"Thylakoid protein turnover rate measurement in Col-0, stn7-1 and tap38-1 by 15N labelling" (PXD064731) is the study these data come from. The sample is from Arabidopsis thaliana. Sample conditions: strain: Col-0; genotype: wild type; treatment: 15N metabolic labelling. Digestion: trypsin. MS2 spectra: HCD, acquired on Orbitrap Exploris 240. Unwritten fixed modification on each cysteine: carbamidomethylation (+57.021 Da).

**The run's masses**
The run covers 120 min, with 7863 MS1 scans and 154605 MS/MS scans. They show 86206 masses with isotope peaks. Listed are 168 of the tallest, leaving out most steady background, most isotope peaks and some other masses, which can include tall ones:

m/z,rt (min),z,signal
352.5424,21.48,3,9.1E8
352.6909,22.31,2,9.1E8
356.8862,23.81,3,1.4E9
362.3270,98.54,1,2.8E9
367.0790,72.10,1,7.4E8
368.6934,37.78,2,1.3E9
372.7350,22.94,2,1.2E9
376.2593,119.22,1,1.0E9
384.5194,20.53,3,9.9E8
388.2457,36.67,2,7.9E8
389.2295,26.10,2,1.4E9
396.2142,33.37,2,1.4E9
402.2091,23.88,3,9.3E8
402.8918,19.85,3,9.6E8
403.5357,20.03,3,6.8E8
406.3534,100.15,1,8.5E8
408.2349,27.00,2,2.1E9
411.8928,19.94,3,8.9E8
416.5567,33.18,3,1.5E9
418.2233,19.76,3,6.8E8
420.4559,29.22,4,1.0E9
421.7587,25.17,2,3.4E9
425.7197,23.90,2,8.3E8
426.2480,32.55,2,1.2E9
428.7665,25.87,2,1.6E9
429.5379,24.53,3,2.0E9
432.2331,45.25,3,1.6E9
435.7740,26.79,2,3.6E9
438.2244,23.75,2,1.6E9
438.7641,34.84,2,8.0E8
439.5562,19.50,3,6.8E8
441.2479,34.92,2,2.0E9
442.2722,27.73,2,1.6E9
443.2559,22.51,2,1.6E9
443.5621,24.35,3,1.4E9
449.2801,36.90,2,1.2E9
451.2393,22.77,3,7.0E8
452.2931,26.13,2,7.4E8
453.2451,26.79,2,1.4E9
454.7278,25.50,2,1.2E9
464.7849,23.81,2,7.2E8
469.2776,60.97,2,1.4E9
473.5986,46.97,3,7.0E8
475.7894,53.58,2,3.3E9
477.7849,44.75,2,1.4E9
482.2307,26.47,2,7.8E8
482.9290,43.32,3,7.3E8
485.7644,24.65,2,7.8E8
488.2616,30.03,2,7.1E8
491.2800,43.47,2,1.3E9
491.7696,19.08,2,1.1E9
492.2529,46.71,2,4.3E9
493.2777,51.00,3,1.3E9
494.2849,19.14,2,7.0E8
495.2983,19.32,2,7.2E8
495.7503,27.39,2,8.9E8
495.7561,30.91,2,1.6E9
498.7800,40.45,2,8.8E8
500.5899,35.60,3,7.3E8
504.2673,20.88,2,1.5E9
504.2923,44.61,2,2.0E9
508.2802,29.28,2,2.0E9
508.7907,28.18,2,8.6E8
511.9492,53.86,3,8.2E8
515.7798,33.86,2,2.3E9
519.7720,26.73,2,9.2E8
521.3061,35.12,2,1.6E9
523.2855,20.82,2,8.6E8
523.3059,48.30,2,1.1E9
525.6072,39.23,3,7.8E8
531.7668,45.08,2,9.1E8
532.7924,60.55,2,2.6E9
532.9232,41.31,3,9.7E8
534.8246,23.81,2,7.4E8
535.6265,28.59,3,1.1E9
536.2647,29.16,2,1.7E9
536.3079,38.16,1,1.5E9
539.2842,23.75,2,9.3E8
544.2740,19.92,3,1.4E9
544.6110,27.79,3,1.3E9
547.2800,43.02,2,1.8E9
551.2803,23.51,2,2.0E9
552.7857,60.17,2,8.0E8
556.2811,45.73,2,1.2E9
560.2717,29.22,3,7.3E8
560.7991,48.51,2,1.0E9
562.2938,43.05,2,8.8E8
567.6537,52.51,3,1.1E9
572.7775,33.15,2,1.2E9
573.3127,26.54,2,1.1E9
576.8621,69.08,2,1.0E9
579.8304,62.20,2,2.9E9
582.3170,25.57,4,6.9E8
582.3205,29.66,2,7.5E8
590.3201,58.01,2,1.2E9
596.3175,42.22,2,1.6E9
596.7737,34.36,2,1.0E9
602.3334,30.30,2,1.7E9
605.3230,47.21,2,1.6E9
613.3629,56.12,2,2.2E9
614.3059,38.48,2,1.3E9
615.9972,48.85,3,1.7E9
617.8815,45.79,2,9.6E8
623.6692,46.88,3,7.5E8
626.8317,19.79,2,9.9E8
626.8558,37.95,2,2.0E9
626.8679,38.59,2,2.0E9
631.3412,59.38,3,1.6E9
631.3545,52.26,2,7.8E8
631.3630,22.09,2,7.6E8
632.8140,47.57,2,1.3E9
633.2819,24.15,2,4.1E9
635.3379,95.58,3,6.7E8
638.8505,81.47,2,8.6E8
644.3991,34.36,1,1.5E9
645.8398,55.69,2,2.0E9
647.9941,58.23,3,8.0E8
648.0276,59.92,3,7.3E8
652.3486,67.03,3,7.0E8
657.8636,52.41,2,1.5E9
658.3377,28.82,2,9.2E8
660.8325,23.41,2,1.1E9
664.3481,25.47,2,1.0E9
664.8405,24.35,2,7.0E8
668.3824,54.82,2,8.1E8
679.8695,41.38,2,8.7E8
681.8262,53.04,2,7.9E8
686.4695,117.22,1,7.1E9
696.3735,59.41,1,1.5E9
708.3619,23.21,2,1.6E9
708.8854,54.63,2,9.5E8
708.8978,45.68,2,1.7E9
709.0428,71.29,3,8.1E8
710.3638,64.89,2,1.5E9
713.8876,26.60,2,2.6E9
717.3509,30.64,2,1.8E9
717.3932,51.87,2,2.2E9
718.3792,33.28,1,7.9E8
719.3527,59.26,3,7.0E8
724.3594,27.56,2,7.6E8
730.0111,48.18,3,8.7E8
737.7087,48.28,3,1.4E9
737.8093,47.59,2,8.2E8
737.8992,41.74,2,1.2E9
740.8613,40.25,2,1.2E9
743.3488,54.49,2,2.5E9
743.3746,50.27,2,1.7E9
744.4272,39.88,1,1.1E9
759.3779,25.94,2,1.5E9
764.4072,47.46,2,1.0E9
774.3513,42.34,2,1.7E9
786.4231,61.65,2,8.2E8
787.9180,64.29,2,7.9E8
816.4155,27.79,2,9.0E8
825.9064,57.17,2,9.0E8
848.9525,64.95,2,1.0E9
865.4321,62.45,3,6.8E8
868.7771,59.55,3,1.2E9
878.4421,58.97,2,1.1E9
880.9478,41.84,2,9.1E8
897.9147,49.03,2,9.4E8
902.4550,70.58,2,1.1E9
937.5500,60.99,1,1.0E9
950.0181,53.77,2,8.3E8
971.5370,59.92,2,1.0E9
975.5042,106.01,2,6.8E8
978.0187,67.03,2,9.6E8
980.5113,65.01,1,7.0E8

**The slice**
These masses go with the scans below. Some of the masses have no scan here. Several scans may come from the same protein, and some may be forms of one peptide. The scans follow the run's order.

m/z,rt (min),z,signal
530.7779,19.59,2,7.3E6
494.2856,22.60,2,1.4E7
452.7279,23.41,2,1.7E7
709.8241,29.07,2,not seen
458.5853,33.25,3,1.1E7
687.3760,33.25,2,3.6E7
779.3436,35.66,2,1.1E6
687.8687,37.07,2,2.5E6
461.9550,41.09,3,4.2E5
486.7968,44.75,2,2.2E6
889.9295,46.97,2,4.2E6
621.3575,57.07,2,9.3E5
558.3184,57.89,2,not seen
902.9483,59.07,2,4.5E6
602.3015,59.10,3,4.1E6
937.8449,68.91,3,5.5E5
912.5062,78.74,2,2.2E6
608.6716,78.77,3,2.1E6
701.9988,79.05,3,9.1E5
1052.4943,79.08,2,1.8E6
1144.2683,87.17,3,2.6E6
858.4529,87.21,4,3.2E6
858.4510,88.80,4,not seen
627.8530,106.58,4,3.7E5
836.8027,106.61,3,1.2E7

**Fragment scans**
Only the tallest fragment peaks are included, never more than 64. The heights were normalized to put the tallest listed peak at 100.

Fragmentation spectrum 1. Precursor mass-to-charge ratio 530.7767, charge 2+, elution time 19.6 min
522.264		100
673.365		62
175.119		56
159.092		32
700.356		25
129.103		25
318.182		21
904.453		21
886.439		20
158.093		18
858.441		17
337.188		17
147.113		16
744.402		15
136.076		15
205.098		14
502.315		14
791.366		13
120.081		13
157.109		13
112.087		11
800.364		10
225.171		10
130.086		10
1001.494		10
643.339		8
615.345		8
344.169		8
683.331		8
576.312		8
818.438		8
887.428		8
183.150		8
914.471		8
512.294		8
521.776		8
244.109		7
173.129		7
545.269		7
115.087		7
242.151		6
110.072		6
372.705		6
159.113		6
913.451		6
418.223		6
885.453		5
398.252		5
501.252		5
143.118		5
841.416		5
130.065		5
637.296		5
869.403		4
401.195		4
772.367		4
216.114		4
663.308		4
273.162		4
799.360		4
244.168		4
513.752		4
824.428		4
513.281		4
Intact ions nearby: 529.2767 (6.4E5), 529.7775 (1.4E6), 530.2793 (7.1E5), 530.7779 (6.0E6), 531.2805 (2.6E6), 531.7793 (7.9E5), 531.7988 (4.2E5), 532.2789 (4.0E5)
Suggested sequence: RIQNMGWR
Probability: 99%
Assigned peaks: 112.087 imm(R-NH3), 157.109 y1-H2O, 158.093 y1-NH3, 159.092 imm(W), 175.119 y1, 216.114 internal GW-CO, 242.151 internal IQ, 244.109 internal GW, 344.169 y2-NH3, 398.252 b3, 401.195 y3-NH3, 418.223 y3, 512.294 b4, 521.776 precursor-H2O++, 522.264 precursor-NH3++, 615.345 a5, 643.339 b5, 663.308 y5, 683.331 b6-NH3, 700.356 b6, 791.366 y6, 858.441 a7, 869.403 b7-NH3, 886.439 b7, 887.428 y7-NH3, 904.453 y7

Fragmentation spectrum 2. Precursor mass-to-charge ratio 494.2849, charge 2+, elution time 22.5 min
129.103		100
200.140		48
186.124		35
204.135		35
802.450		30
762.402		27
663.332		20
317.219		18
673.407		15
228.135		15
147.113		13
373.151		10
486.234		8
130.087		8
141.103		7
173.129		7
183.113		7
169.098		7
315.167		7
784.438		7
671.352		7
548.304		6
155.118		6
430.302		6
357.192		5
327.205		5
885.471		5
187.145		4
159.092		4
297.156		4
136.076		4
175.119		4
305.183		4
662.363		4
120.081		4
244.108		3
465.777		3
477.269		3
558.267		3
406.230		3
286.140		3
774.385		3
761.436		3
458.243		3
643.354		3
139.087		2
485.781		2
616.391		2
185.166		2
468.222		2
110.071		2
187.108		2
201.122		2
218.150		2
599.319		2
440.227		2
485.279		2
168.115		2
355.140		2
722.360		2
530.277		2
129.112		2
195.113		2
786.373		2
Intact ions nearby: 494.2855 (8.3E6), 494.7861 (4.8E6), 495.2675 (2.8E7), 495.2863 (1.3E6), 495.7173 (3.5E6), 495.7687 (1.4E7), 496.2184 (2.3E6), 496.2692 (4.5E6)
Suggested sequence: GKEGWIIGK
Probability: 99%
Assigned peaks: 129.103 y1-H2O, 130.087 y1-NH3, 147.113 y1, 159.092 imm(W), 168.115 b2-H2O, 169.098 b2-NH3, 186.124 b2, 187.108 y2-NH3, 204.135 y2, 297.156 b3-H2O, 315.167 b3, 317.219 y3, 355.140 internal EGW-H2O, 357.192 internal GWI, 373.151 internal EGW, 430.302 y4, 465.777 y8++, 485.279 precursor-H2O++, 486.234 internal EGWI, 530.277 a5, 558.267 b5, 643.354 a6, 671.352 b6, 673.407 y6, 784.438 b7, 802.450 y7

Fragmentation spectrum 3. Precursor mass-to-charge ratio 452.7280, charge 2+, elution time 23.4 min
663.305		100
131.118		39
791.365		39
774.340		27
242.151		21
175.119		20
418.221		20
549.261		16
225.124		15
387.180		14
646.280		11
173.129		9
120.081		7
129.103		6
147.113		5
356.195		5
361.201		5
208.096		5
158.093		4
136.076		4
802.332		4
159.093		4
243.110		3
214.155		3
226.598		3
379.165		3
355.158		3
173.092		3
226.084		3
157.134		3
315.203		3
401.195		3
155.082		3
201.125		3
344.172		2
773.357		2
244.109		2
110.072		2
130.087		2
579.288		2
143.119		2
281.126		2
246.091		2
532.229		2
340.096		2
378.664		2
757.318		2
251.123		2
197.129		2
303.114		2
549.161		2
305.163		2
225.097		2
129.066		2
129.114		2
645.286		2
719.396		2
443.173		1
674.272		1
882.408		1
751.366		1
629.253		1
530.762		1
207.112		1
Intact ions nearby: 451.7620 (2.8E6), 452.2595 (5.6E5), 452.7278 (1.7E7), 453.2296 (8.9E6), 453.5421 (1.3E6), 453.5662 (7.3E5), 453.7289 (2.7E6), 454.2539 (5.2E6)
Relative to scan 1, this peptide measures about 156.10 Da lighter. Recurring here: that scan's y1, y3, y5 and y6. Shifted by that mass: scan 1's b3 to 242.151 (b2 here), b4 to 356.195 (b3 here).
Suggested sequence: IQNMGWR
Probability: 99%
Assigned peaks: 129.114 imm(R), 158.093 y1-NH3, 159.093 imm(W), 175.119 y1, 214.155 a2, 225.124 b2-NH3, 242.151 b2, 243.110 internal QN, 244.109 internal GW, 246.091 internal NM, 303.114 internal NMG, 344.172 y2-NH3, 356.195 b3, 361.201 y2, 401.195 y3-NH3, 418.221 y3, 549.261 y4, 646.280 y5-NH3, 663.305 y5, 774.340 y6-NH3, 791.365 y6

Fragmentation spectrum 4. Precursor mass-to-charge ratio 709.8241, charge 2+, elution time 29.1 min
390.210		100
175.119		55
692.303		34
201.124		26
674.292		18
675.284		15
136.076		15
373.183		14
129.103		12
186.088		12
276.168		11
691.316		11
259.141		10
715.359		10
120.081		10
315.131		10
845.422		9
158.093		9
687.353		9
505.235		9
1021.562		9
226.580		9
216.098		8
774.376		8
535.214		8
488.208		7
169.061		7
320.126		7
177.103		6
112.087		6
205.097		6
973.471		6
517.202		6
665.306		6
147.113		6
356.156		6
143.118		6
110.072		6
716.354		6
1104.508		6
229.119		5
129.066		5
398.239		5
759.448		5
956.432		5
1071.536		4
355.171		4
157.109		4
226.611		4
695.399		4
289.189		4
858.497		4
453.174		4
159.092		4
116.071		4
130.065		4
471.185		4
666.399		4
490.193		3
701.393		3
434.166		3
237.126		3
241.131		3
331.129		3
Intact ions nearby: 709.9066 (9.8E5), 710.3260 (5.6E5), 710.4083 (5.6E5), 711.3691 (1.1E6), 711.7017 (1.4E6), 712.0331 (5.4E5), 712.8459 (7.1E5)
Suggested sequence: GQEMQASPWDAAK
Probability: 99%
Assigned peaks: 129.103 y1-H2O, 147.113 y1, 158.093 a2, 159.092 imm(W), 169.061 b2-NH3, 186.088 b2, 201.124 y2-NH3, 289.189 y3, 315.131 b3, 687.353 y6, 774.376 y7, 845.422 y8, 956.432 y9-NH3, 973.471 y9, 1104.508 y10

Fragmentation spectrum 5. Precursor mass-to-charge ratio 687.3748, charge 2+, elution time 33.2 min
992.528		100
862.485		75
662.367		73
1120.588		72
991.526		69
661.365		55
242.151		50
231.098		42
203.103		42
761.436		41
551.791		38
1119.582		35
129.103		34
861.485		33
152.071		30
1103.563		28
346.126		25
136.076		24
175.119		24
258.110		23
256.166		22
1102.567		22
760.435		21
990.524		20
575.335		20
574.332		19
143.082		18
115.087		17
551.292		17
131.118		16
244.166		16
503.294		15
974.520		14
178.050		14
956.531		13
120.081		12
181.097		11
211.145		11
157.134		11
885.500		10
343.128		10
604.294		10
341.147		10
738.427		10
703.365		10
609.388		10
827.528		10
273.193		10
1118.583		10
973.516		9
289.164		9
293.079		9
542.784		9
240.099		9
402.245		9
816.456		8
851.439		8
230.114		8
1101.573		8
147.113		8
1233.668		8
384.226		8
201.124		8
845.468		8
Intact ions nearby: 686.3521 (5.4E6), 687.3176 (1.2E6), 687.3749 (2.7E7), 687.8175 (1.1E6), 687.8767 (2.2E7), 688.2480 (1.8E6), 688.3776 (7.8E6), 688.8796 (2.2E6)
Suggested sequence: AAIQETVSATLNR
Probability: 99%
Assigned peaks: 115.087 a2, 143.082 b2, 175.119 y1, 256.166 b3, 289.164 y2, 384.226 b4, 402.245 y3, 503.294 y4, 574.332 y5, 661.365 y6, 760.435 y7, 861.485 y8, 990.524 y9, 1118.583 y10

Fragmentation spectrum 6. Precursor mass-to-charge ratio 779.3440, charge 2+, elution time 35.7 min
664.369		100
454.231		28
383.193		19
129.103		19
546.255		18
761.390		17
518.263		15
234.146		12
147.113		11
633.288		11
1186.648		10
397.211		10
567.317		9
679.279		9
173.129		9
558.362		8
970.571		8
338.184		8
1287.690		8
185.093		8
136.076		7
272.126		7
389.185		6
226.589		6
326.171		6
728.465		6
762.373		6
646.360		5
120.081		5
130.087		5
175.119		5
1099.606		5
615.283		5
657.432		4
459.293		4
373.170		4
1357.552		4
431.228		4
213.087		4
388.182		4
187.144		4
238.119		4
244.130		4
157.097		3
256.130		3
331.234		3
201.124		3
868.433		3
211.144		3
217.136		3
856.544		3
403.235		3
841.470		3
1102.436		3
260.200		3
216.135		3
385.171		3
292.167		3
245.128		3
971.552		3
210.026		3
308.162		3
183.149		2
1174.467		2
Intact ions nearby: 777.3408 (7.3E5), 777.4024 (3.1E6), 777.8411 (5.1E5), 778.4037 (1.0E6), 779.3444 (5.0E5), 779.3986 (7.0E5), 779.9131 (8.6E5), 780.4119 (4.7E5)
Suggested sequence: unknown

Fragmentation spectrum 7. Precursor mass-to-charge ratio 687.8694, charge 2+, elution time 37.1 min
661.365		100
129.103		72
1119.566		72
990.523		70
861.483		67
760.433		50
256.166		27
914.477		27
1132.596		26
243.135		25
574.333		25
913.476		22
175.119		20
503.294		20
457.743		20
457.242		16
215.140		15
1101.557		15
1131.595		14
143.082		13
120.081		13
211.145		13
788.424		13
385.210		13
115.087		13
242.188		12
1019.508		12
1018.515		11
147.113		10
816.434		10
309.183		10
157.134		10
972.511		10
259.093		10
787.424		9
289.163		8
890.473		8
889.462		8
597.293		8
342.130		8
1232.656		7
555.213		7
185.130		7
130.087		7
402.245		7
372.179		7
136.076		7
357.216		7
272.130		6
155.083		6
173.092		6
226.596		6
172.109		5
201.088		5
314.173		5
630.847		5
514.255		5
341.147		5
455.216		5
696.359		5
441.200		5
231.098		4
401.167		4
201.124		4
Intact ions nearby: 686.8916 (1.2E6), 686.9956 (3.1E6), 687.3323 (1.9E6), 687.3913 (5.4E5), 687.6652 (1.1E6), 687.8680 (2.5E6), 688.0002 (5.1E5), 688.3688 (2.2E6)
Relative to scan 5, the neutral mass is about 0.99 Da heavier. Shared peaks include scan 5's y2, y3, y4, y5, y6, y7, y8 and y9. Shifted by that mass: that scan's b4 to 385.210, y10 to 1119.566.
Suggested sequence: AAIQ[Deamidated]ETVSATLNR
Probability: 99%
Assigned peaks: 115.087 a2, 143.082 b2, 155.083 internal AT-H2O, 157.134 internal AI-CO, 173.092 internal AT, 175.119 y1, 185.130 internal AI, 201.124 internal TV, 215.140 internal TL, 231.098 internal ET, 243.135 internal IQ[Deamidated], 256.166 b3, 259.093 internal Q[Deamidated]E, 289.163 y2, 314.173 internal AIQ[Deamidated], 357.216 a4, 372.179 internal IQ[Deamidated]E, 385.210 b4, 402.245 y3, 503.294 y4, 514.255 b5, 574.333 y5, 597.293 b6-H2O, 661.365 y6, 696.359 b7-H2O, 760.433 y7, 861.483 y8, 972.511 y9-H2O, 990.523 y9, 1101.557 y10-H2O, 1119.566 y10, 1232.656 y11

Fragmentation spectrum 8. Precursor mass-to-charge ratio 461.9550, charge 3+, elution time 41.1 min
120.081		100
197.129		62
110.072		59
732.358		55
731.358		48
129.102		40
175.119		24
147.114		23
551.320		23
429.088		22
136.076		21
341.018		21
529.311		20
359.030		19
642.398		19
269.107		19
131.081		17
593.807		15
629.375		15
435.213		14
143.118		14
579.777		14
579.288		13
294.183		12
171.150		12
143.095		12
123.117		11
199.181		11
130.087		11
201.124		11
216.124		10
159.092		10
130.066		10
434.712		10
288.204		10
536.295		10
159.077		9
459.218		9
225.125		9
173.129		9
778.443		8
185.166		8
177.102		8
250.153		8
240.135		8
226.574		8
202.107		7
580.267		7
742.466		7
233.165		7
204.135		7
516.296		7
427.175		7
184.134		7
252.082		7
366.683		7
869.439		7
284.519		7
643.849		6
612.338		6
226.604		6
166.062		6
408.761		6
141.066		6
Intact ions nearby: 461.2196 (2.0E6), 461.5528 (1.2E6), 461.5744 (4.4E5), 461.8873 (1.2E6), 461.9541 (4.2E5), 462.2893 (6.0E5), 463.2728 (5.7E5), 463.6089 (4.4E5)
Suggested sequence: RLSTAILNQVIR
Probability: 90%
Assigned peaks: 175.119 y1, 288.204 y2, 529.311 b5, 629.375 y5, 642.398 b6, 742.466 y6

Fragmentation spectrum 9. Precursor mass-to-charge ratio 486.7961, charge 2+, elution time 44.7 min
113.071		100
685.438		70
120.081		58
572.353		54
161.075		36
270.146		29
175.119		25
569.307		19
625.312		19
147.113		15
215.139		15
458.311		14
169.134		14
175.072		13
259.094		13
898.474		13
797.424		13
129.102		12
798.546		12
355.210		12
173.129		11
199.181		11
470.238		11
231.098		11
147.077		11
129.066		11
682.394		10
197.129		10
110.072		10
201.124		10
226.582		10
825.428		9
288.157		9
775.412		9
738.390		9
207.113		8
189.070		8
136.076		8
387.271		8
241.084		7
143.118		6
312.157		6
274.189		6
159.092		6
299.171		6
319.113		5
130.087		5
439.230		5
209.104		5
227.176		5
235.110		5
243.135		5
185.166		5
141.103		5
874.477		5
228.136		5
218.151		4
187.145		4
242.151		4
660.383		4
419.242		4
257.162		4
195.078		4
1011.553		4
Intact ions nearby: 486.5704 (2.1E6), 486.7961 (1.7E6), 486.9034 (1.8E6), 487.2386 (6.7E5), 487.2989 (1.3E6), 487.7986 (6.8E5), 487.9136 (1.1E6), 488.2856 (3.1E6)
Suggested sequence: SSILNALVR
Probability: 99%
Assigned peaks: 147.077 a2, 175.072 b2, 175.119 y1, 257.162 y2-NH3, 270.146 b3-H2O, 274.189 y2, 288.157 b3, 299.171 internal LNA, 387.271 y3, 458.311 y4, 572.353 y5, 685.438 y6
Probable co-eluting peptide: GMEELTDIVDHAK (3+), giving 147.113 y1, 189.070 b2, 218.151 y2, 355.210 y3, 470.238 y4, 569.307 y5, 682.394 y6, 1011.553 y9

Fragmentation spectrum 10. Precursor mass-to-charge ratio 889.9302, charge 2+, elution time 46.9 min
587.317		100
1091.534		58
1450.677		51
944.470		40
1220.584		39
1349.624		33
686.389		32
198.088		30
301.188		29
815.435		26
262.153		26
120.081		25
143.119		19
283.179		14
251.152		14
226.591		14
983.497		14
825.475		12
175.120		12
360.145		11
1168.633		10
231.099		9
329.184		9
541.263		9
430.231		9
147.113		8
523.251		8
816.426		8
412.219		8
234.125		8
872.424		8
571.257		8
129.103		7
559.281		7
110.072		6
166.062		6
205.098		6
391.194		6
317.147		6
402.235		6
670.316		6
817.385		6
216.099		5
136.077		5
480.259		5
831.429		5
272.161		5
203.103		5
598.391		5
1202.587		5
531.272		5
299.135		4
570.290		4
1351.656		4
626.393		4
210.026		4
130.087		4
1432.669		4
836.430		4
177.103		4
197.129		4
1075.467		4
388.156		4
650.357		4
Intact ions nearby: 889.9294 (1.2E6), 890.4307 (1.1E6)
Suggested sequence: GTGITEEFEEVPVQ[Deamidated]SR
Probability: 99%
Assigned peaks: 120.081 imm(F), 175.120 y1, 197.129 internal VP, 198.088 b3-H2O, 203.103 internal TE-CO, 216.099 b3, 231.099 internal TE, 262.153 y2, 272.161 internal TGI, 301.188 a4, 329.184 b4, 360.145 internal TEE, 391.194 y3, 402.235 a5, 412.219 b5-H2O, 430.231 b5, 541.263 b6-H2O, 559.281 b6, 570.290 y5-NH3, 587.317 y5, 670.316 b7-H2O, 686.389 y6, 815.435 y7, 817.385 b8-H2O, 944.470 y8, 1075.467 b10-H2O, 1091.534 y9, 1202.587 y10-H2O, 1220.584 y10, 1349.624 y11, 1432.669 y12-H2O, 1450.677 y12

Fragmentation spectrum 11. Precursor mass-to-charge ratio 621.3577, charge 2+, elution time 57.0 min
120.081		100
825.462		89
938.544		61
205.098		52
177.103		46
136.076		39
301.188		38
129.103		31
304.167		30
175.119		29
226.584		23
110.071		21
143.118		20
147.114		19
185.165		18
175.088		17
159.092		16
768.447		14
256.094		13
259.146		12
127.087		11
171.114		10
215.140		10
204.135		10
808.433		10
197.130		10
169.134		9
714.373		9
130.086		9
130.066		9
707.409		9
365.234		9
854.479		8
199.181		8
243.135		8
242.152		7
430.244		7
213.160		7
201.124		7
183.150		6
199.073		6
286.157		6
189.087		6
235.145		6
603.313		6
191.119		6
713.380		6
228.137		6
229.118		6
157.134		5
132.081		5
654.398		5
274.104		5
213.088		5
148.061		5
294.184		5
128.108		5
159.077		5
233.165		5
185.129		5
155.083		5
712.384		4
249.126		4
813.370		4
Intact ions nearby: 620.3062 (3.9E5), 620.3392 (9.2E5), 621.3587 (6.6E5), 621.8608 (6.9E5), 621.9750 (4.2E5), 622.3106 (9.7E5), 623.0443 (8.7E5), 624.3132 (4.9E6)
Suggested sequence: GFVLGND[Dehydrated]GVLLR
Probability: 85%
Also possible: anything else (confidence 15%)
Assigned peaks: 120.081 imm(F), 143.118 internal LG-CO, 171.114 internal LG, 175.119 y1, 177.103 a2, 185.165 internal VL-CO, 205.098 b2, 213.160 internal VL, 286.157 b3-H2O, 304.167 b3, 654.398 y6, 768.447 y7, 808.433 y8-NH3, 825.462 y8, 938.544 y9

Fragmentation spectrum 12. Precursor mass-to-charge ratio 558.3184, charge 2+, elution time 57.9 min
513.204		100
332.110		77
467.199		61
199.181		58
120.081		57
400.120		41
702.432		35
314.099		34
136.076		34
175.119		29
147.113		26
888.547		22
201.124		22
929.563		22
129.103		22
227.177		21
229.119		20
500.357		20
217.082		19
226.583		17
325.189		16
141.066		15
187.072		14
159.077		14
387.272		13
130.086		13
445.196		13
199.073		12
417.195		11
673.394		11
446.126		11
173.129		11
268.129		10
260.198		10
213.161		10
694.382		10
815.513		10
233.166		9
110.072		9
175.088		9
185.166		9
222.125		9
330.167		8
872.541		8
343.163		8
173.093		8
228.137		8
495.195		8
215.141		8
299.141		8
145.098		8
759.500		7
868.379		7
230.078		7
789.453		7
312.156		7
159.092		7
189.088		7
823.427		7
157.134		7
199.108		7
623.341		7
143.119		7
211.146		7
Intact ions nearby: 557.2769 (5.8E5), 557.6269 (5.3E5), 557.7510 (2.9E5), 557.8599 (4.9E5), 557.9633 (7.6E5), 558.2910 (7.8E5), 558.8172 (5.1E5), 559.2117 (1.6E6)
Suggested sequence: ADGGLW[Oxidation]LLVR
Probability: 40%
Also possible: anything else (confidence 60%)
Assigned peaks: 159.077 a2, 159.092 imm(W), 175.119 y1, 187.072 b2, 387.272 y3, 500.357 y4, 702.432 y5, 815.513 y6, 872.541 y7, 929.563 y8

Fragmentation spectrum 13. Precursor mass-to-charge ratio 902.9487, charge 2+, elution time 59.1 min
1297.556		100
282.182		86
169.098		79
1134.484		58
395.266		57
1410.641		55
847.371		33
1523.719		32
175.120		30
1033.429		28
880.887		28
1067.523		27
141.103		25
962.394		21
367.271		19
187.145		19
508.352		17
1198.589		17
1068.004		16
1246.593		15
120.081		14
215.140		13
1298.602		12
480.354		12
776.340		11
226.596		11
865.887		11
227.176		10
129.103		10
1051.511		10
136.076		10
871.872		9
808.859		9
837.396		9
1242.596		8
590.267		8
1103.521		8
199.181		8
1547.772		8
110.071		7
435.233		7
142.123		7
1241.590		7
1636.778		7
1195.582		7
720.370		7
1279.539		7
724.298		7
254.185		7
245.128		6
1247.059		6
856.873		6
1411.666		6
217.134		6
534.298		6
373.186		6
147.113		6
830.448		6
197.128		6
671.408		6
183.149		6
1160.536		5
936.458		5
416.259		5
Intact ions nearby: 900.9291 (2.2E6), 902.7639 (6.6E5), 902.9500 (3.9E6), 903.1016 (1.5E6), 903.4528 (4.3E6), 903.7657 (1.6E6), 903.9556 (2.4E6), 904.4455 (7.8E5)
Suggested sequence: PAILLYTADAGENWDR
Probability: 99%
Assigned peaks: 136.076 imm(Y), 141.103 a2, 169.098 b2, 175.120 y1, 199.181 internal IL-CO, 227.176 internal IL, 254.185 a3, 282.182 b3, 367.271 a4, 395.266 b4, 480.354 a5, 508.352 b5, 590.267 y4, 671.408 b6, 776.340 y6, 847.371 y7, 962.394 y8, 1033.429 y9, 1134.484 y10, 1279.539 y11-H2O, 1297.556 y11, 1410.641 y12, 1523.719 y13, 1636.778 y14

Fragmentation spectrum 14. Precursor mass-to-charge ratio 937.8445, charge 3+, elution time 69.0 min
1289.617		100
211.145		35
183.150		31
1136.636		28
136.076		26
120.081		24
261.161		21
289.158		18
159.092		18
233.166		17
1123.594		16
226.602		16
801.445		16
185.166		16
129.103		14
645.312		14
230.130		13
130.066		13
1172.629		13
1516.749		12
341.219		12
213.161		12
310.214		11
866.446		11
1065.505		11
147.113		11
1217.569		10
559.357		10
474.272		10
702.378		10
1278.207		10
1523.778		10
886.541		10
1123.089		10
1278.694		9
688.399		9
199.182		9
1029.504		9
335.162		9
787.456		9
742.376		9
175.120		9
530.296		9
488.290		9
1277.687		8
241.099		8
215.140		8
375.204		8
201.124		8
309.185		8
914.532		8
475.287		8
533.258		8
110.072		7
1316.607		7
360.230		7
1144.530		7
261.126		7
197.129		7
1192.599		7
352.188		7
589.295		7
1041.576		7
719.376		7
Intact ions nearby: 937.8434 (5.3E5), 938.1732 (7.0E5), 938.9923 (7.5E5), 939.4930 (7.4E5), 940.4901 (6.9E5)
Suggested sequence: WAPIVYSTAITGHSVDNIVVAAATVQK
Probability: 90%
Assigned peaks: 110.072 imm(H), 129.103 y1-H2O, 136.076 imm(Y), 147.113 y1, 159.092 imm(W), 230.130 a2, 309.185 y6++, 475.287 y4, 688.399 y7, 787.456 y8, 886.541 y9, 1041.576 y21++, 1123.089 y22++, 1123.594 y22++ isotope, 1172.629 y23++, 1277.687 y25++

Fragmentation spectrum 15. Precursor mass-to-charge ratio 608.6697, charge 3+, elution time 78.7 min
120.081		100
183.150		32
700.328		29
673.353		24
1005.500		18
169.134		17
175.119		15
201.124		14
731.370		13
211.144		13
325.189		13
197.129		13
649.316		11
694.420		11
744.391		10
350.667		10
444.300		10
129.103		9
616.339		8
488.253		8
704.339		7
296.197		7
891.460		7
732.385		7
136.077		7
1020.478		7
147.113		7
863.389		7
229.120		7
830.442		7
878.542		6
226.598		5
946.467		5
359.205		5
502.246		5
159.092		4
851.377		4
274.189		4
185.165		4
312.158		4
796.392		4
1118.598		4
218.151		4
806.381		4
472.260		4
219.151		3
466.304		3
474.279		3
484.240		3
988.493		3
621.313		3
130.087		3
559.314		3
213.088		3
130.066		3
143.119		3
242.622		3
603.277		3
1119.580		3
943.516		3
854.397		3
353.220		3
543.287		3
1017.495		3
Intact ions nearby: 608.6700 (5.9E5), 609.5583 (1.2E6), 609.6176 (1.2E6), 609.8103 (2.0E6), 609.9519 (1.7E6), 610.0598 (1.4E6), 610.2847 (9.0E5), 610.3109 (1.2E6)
Suggested sequence: PGVVLLDIAFVPDEPSR
Probability: 98%
Assigned peaks: 120.081 imm(F), 175.119 y1, 312.158 internal VPD, 350.667 y6++, 353.220 b4, 359.205 y3, 466.304 b5, 488.253 y4, 603.277 y5, 694.420 b7, 700.328 y6, 878.542 b9, 946.467 y8, 1017.495 y9

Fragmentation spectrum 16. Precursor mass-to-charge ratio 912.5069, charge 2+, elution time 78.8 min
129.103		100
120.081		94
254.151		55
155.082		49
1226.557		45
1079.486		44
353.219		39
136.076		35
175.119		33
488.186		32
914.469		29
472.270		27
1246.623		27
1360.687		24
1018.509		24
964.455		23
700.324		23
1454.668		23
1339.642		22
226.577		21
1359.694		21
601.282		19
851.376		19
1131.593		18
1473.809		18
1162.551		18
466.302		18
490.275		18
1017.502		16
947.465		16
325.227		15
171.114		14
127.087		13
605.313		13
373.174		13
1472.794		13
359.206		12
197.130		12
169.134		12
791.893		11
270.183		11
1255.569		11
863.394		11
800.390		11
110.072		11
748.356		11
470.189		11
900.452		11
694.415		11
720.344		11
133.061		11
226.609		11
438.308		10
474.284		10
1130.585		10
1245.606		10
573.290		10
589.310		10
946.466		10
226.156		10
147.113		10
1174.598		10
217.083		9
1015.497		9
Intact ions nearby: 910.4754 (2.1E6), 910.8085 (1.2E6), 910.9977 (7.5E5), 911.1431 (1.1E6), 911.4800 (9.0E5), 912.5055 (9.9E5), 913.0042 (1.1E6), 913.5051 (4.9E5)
Same neutral mass as scan 15, at another charge and at about the same time. Recurring here: scan 15's b4, b5, b7, y1, y3, y6, y8 and y9.
Suggested sequence: PGVVLLDIAFVPDEPSR
Probability: 99%
Assigned peaks: 120.081 imm(F), 127.087 a2, 155.082 b2, 175.119 y1, 226.156 a3, 254.151 b3, 325.227 a4, 353.219 b4, 359.206 y3, 438.308 a5, 466.302 b5, 694.415 b7, 700.324 y6, 946.466 y8, 1017.502 y9, 1130.585 y10, 1245.606 y11

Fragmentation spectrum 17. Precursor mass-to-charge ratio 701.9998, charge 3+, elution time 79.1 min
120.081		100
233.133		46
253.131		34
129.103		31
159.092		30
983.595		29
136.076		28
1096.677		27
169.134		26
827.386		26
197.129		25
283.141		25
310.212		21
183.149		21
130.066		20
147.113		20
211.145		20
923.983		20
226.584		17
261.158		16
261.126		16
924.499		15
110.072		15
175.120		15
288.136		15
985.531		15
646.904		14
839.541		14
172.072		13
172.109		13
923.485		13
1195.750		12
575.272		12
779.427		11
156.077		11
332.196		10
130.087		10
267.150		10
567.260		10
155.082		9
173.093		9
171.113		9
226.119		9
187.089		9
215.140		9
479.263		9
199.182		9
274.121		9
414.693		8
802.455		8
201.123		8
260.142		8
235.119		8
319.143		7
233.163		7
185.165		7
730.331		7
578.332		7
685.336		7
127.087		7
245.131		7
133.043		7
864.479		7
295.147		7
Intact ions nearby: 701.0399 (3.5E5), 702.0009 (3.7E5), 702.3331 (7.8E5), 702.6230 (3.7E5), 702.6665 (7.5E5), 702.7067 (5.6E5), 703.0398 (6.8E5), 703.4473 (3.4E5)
Suggested sequence: GNFFLTWEPGQPYWQPH
Probability: 90%
Assigned peaks: 110.072 imm(H), 120.081 imm(F), 136.076 imm(Y), 156.077 y1, 159.092 imm(W), 172.072 b2, 235.119 y2-H2O, 253.131 y2, 283.141 internal PGQ, 319.143 b3, 730.331 y5, 827.386 y6

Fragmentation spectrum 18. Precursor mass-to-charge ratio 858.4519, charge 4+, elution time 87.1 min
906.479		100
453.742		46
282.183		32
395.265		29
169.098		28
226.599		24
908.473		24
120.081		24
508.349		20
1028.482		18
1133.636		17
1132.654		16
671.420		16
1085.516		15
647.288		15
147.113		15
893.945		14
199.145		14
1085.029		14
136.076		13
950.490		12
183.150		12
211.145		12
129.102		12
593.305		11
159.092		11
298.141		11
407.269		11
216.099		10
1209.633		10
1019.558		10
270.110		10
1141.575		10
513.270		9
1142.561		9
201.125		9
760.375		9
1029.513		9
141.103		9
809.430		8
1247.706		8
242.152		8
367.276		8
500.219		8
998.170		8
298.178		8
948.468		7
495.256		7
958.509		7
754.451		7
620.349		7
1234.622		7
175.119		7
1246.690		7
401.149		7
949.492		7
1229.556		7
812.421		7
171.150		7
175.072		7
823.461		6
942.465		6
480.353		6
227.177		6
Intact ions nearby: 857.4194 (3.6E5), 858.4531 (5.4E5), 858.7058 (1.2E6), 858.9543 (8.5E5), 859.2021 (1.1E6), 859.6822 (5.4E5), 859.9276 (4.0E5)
Against scan 13, this peptide measures about 1625.90 Da heavier. Shared peaks include scan 13's b2, b3, b4, b5 and b6.
Suggested sequence: PAILLYTADAGENWDRIPLSSQLPGDMVFIK
Probability: 90%
Assigned peaks: 120.081 imm(F), 129.102 y1-H2O, 136.076 imm(Y), 141.103 a2, 147.113 y1, 159.092 imm(W), 169.098 b2, 175.072 internal SS, 183.150 internal IP-CO, 201.125 internal LS, 211.145 internal IP, 216.099 internal SQ, 227.177 internal IL, 242.152 internal QL, 270.110 internal PGD, 282.183 b3, 298.178 internal PLS, 395.265 b4, 401.149 internal PGDM, 407.269 y3, 453.742 y8++, 480.353 a5, 500.219 internal PGDMV, 508.349 b5, 513.270 internal PLSSQ, 620.349 y5-NH3, 647.288 internal PGDMVF, 671.420 b6, 754.451 b7-H2O, 809.430 y7, 893.945 b16++, 906.479 y8, 950.490 b17++, 958.509 b9, 1019.558 y9

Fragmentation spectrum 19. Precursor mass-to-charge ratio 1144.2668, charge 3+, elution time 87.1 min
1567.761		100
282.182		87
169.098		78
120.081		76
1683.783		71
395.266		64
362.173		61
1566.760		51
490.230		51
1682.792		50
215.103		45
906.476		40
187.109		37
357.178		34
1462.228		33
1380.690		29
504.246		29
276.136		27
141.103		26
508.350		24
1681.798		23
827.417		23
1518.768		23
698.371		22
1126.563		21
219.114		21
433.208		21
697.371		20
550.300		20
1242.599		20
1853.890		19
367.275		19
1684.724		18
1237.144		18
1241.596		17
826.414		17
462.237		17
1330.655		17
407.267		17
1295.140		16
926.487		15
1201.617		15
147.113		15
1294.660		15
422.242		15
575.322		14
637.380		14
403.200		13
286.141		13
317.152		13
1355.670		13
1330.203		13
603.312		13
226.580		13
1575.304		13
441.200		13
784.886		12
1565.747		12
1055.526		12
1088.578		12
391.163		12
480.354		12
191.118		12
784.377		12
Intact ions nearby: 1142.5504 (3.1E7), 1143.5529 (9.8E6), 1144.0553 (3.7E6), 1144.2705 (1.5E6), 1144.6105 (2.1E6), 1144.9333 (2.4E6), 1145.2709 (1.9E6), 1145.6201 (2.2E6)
Same neutral mass as scan 18, in a different charge state and at about the same time. Recurring here: scan 18's b2, b3, b4, b5, y1, y3 and y8.
Suggested sequence: PAILLYTADAGENWDRIPLSSQLPGDMVFIK
Probability: 90%
Assigned peaks: 120.081 imm(F), 141.103 a2, 147.113 y1, 169.098 b2, 282.182 b3, 395.266 b4, 407.267 y3, 480.354 a5, 508.350 b5, 637.380 y5, 906.476 y8, 1201.617 y21++, 1237.144 y22++, 1294.660 y23++, 1380.690 y25++, 1462.228 y26++, 1518.768 y27++, 1575.304 y28++

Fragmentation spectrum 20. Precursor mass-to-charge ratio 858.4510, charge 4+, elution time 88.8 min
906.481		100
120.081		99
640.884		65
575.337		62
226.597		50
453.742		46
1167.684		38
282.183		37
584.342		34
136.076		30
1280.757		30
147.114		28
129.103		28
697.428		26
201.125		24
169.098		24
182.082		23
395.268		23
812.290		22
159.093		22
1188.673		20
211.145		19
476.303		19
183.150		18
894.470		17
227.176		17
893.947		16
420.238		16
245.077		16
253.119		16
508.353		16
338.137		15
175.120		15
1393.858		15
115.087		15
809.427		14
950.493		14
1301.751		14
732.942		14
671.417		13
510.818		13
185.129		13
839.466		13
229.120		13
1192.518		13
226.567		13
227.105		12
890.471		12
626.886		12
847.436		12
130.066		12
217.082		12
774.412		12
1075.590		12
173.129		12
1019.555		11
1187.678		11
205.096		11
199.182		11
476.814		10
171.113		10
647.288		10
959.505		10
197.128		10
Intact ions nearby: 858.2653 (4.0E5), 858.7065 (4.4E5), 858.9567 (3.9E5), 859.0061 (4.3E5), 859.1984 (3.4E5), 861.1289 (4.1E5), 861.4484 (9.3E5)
The same precursor as scan 18, but 2 min later. Shared peaks include that scan's b5, b6, b16++, b17++, y1, y7, y8 and y8++.
Suggested sequence: PAILLYTADAGENWDRIPLSSQLPGDMVFIK
Probability: 90%
Assigned peaks: 120.081 imm(F), 129.103 y1-H2O, 136.076 imm(Y), 147.114 y1, 159.093 imm(W), 169.098 b2, 282.183 b3, 395.268 b4, 453.742 y8++, 508.353 b5, 647.288 internal PGDMVF, 671.417 b6, 809.427 y7, 893.947 b16++, 906.481 y8, 950.493 b17++

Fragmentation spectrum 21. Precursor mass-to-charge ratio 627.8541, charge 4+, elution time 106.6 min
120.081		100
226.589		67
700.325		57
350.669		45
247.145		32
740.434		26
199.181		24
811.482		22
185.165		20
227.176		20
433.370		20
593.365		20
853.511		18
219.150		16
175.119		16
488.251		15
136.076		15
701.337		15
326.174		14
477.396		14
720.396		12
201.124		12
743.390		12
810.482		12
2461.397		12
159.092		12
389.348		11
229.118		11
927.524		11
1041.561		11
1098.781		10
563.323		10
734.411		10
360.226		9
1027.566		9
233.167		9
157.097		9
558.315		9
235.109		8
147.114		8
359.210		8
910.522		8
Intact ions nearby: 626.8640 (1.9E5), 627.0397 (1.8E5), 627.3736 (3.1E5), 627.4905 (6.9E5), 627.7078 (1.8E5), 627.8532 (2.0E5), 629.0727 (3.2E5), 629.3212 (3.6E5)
Relative to scan 16, the neutral mass is about 684.39 Da heavier. Shared peaks include that scan's y1, y3 and y6.
Suggested sequence: VFLPIDPGVVLLDIAFVPDEPSR
Probability: 90%
Assigned peaks: 120.081 imm(F), 175.119 y1, 219.150 a2, 247.145 b2, 326.174 internal PID, 350.669 y6++, 359.210 y3, 360.226 b3, 488.251 y4, 700.325 y6

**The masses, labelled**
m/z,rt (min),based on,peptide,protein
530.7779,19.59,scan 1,RIQNMGWR,HCF136
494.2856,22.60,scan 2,GKEGWIIGK,HCF136
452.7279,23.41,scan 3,IQNMGWR,HCF136
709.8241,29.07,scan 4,GQEMQASPWDAAK,GSNAP
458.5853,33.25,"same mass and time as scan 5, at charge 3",AAIQETVSATLNR,HCF136
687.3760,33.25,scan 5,AAIQETVSATLNR,HCF136
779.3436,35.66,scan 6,not assigned,-
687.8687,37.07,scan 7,AAIQ[Deamidated]ETVSATLNR,HCF136
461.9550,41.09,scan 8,RLSTAILNQVIR,GTPase Der (F4J8M2)
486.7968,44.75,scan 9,SSILNALVR,GTPase Der (F4J8M2)
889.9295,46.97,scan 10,GTGITEEFEEVPVQ[Deamidated]SR,HCF136
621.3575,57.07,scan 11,GFVLGND[Dehydrated]GVLLR,HCF136
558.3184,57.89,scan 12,ADGGLW[Oxidation]LLVR (only a guess),"HCF136, if the peptide is right"
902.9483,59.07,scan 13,PAILLYTADAGENWDR,HCF136
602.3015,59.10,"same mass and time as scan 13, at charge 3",PAILLYTADAGENWDR,HCF136
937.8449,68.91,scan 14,WAPIVYSTAITGHSVDNIVVAAATVQK,GTPase Der (F4J8M2)
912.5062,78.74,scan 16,PGVVLLDIAFVPDEPSR,HCF136
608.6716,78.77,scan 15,PGVVLLDIAFVPDEPSR,HCF136
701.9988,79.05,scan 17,GNFFLTWEPGQPYWQPH,HCF136
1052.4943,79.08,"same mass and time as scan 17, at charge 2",GNFFLTWEPGQPYWQPH,HCF136
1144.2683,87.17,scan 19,PAILLYTADAGENWDRIPLSSQLPGDMVFIK,HCF136
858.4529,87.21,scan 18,PAILLYTADAGENWDRIPLSSQLPGDMVFIK,HCF136
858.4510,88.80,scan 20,PAILLYTADAGENWDRIPLSSQLPGDMVFIK,HCF136
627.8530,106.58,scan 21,VFLPIDPGVVLLDIAFVPDEPSR,HCF136
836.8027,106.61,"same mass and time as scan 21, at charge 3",VFLPIDPGVVLLDIAFVPDEPSR,HCF136

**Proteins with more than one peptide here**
- Scans 1, 2, 3, 5, 7, 10, 11, 13, 15, 16, 17, 18, 19, 20 and 21: 11 peptides of Photosystem II stability/assembly factor HCF136, chloroplastic (HCF136, O82660). These scans cover residues 88-110, 154-193, 221-233, 267-283, 290-297, 316-331 and 389-400 of its 403 residues. Scan 12 may belong here too.
- Scans 8, 9 and 14: 3 peptides of GTPase Der (EMB2738, F4J8M2). These scans cover residues 382-390, 520-546 and 551-562 of its 587 residues.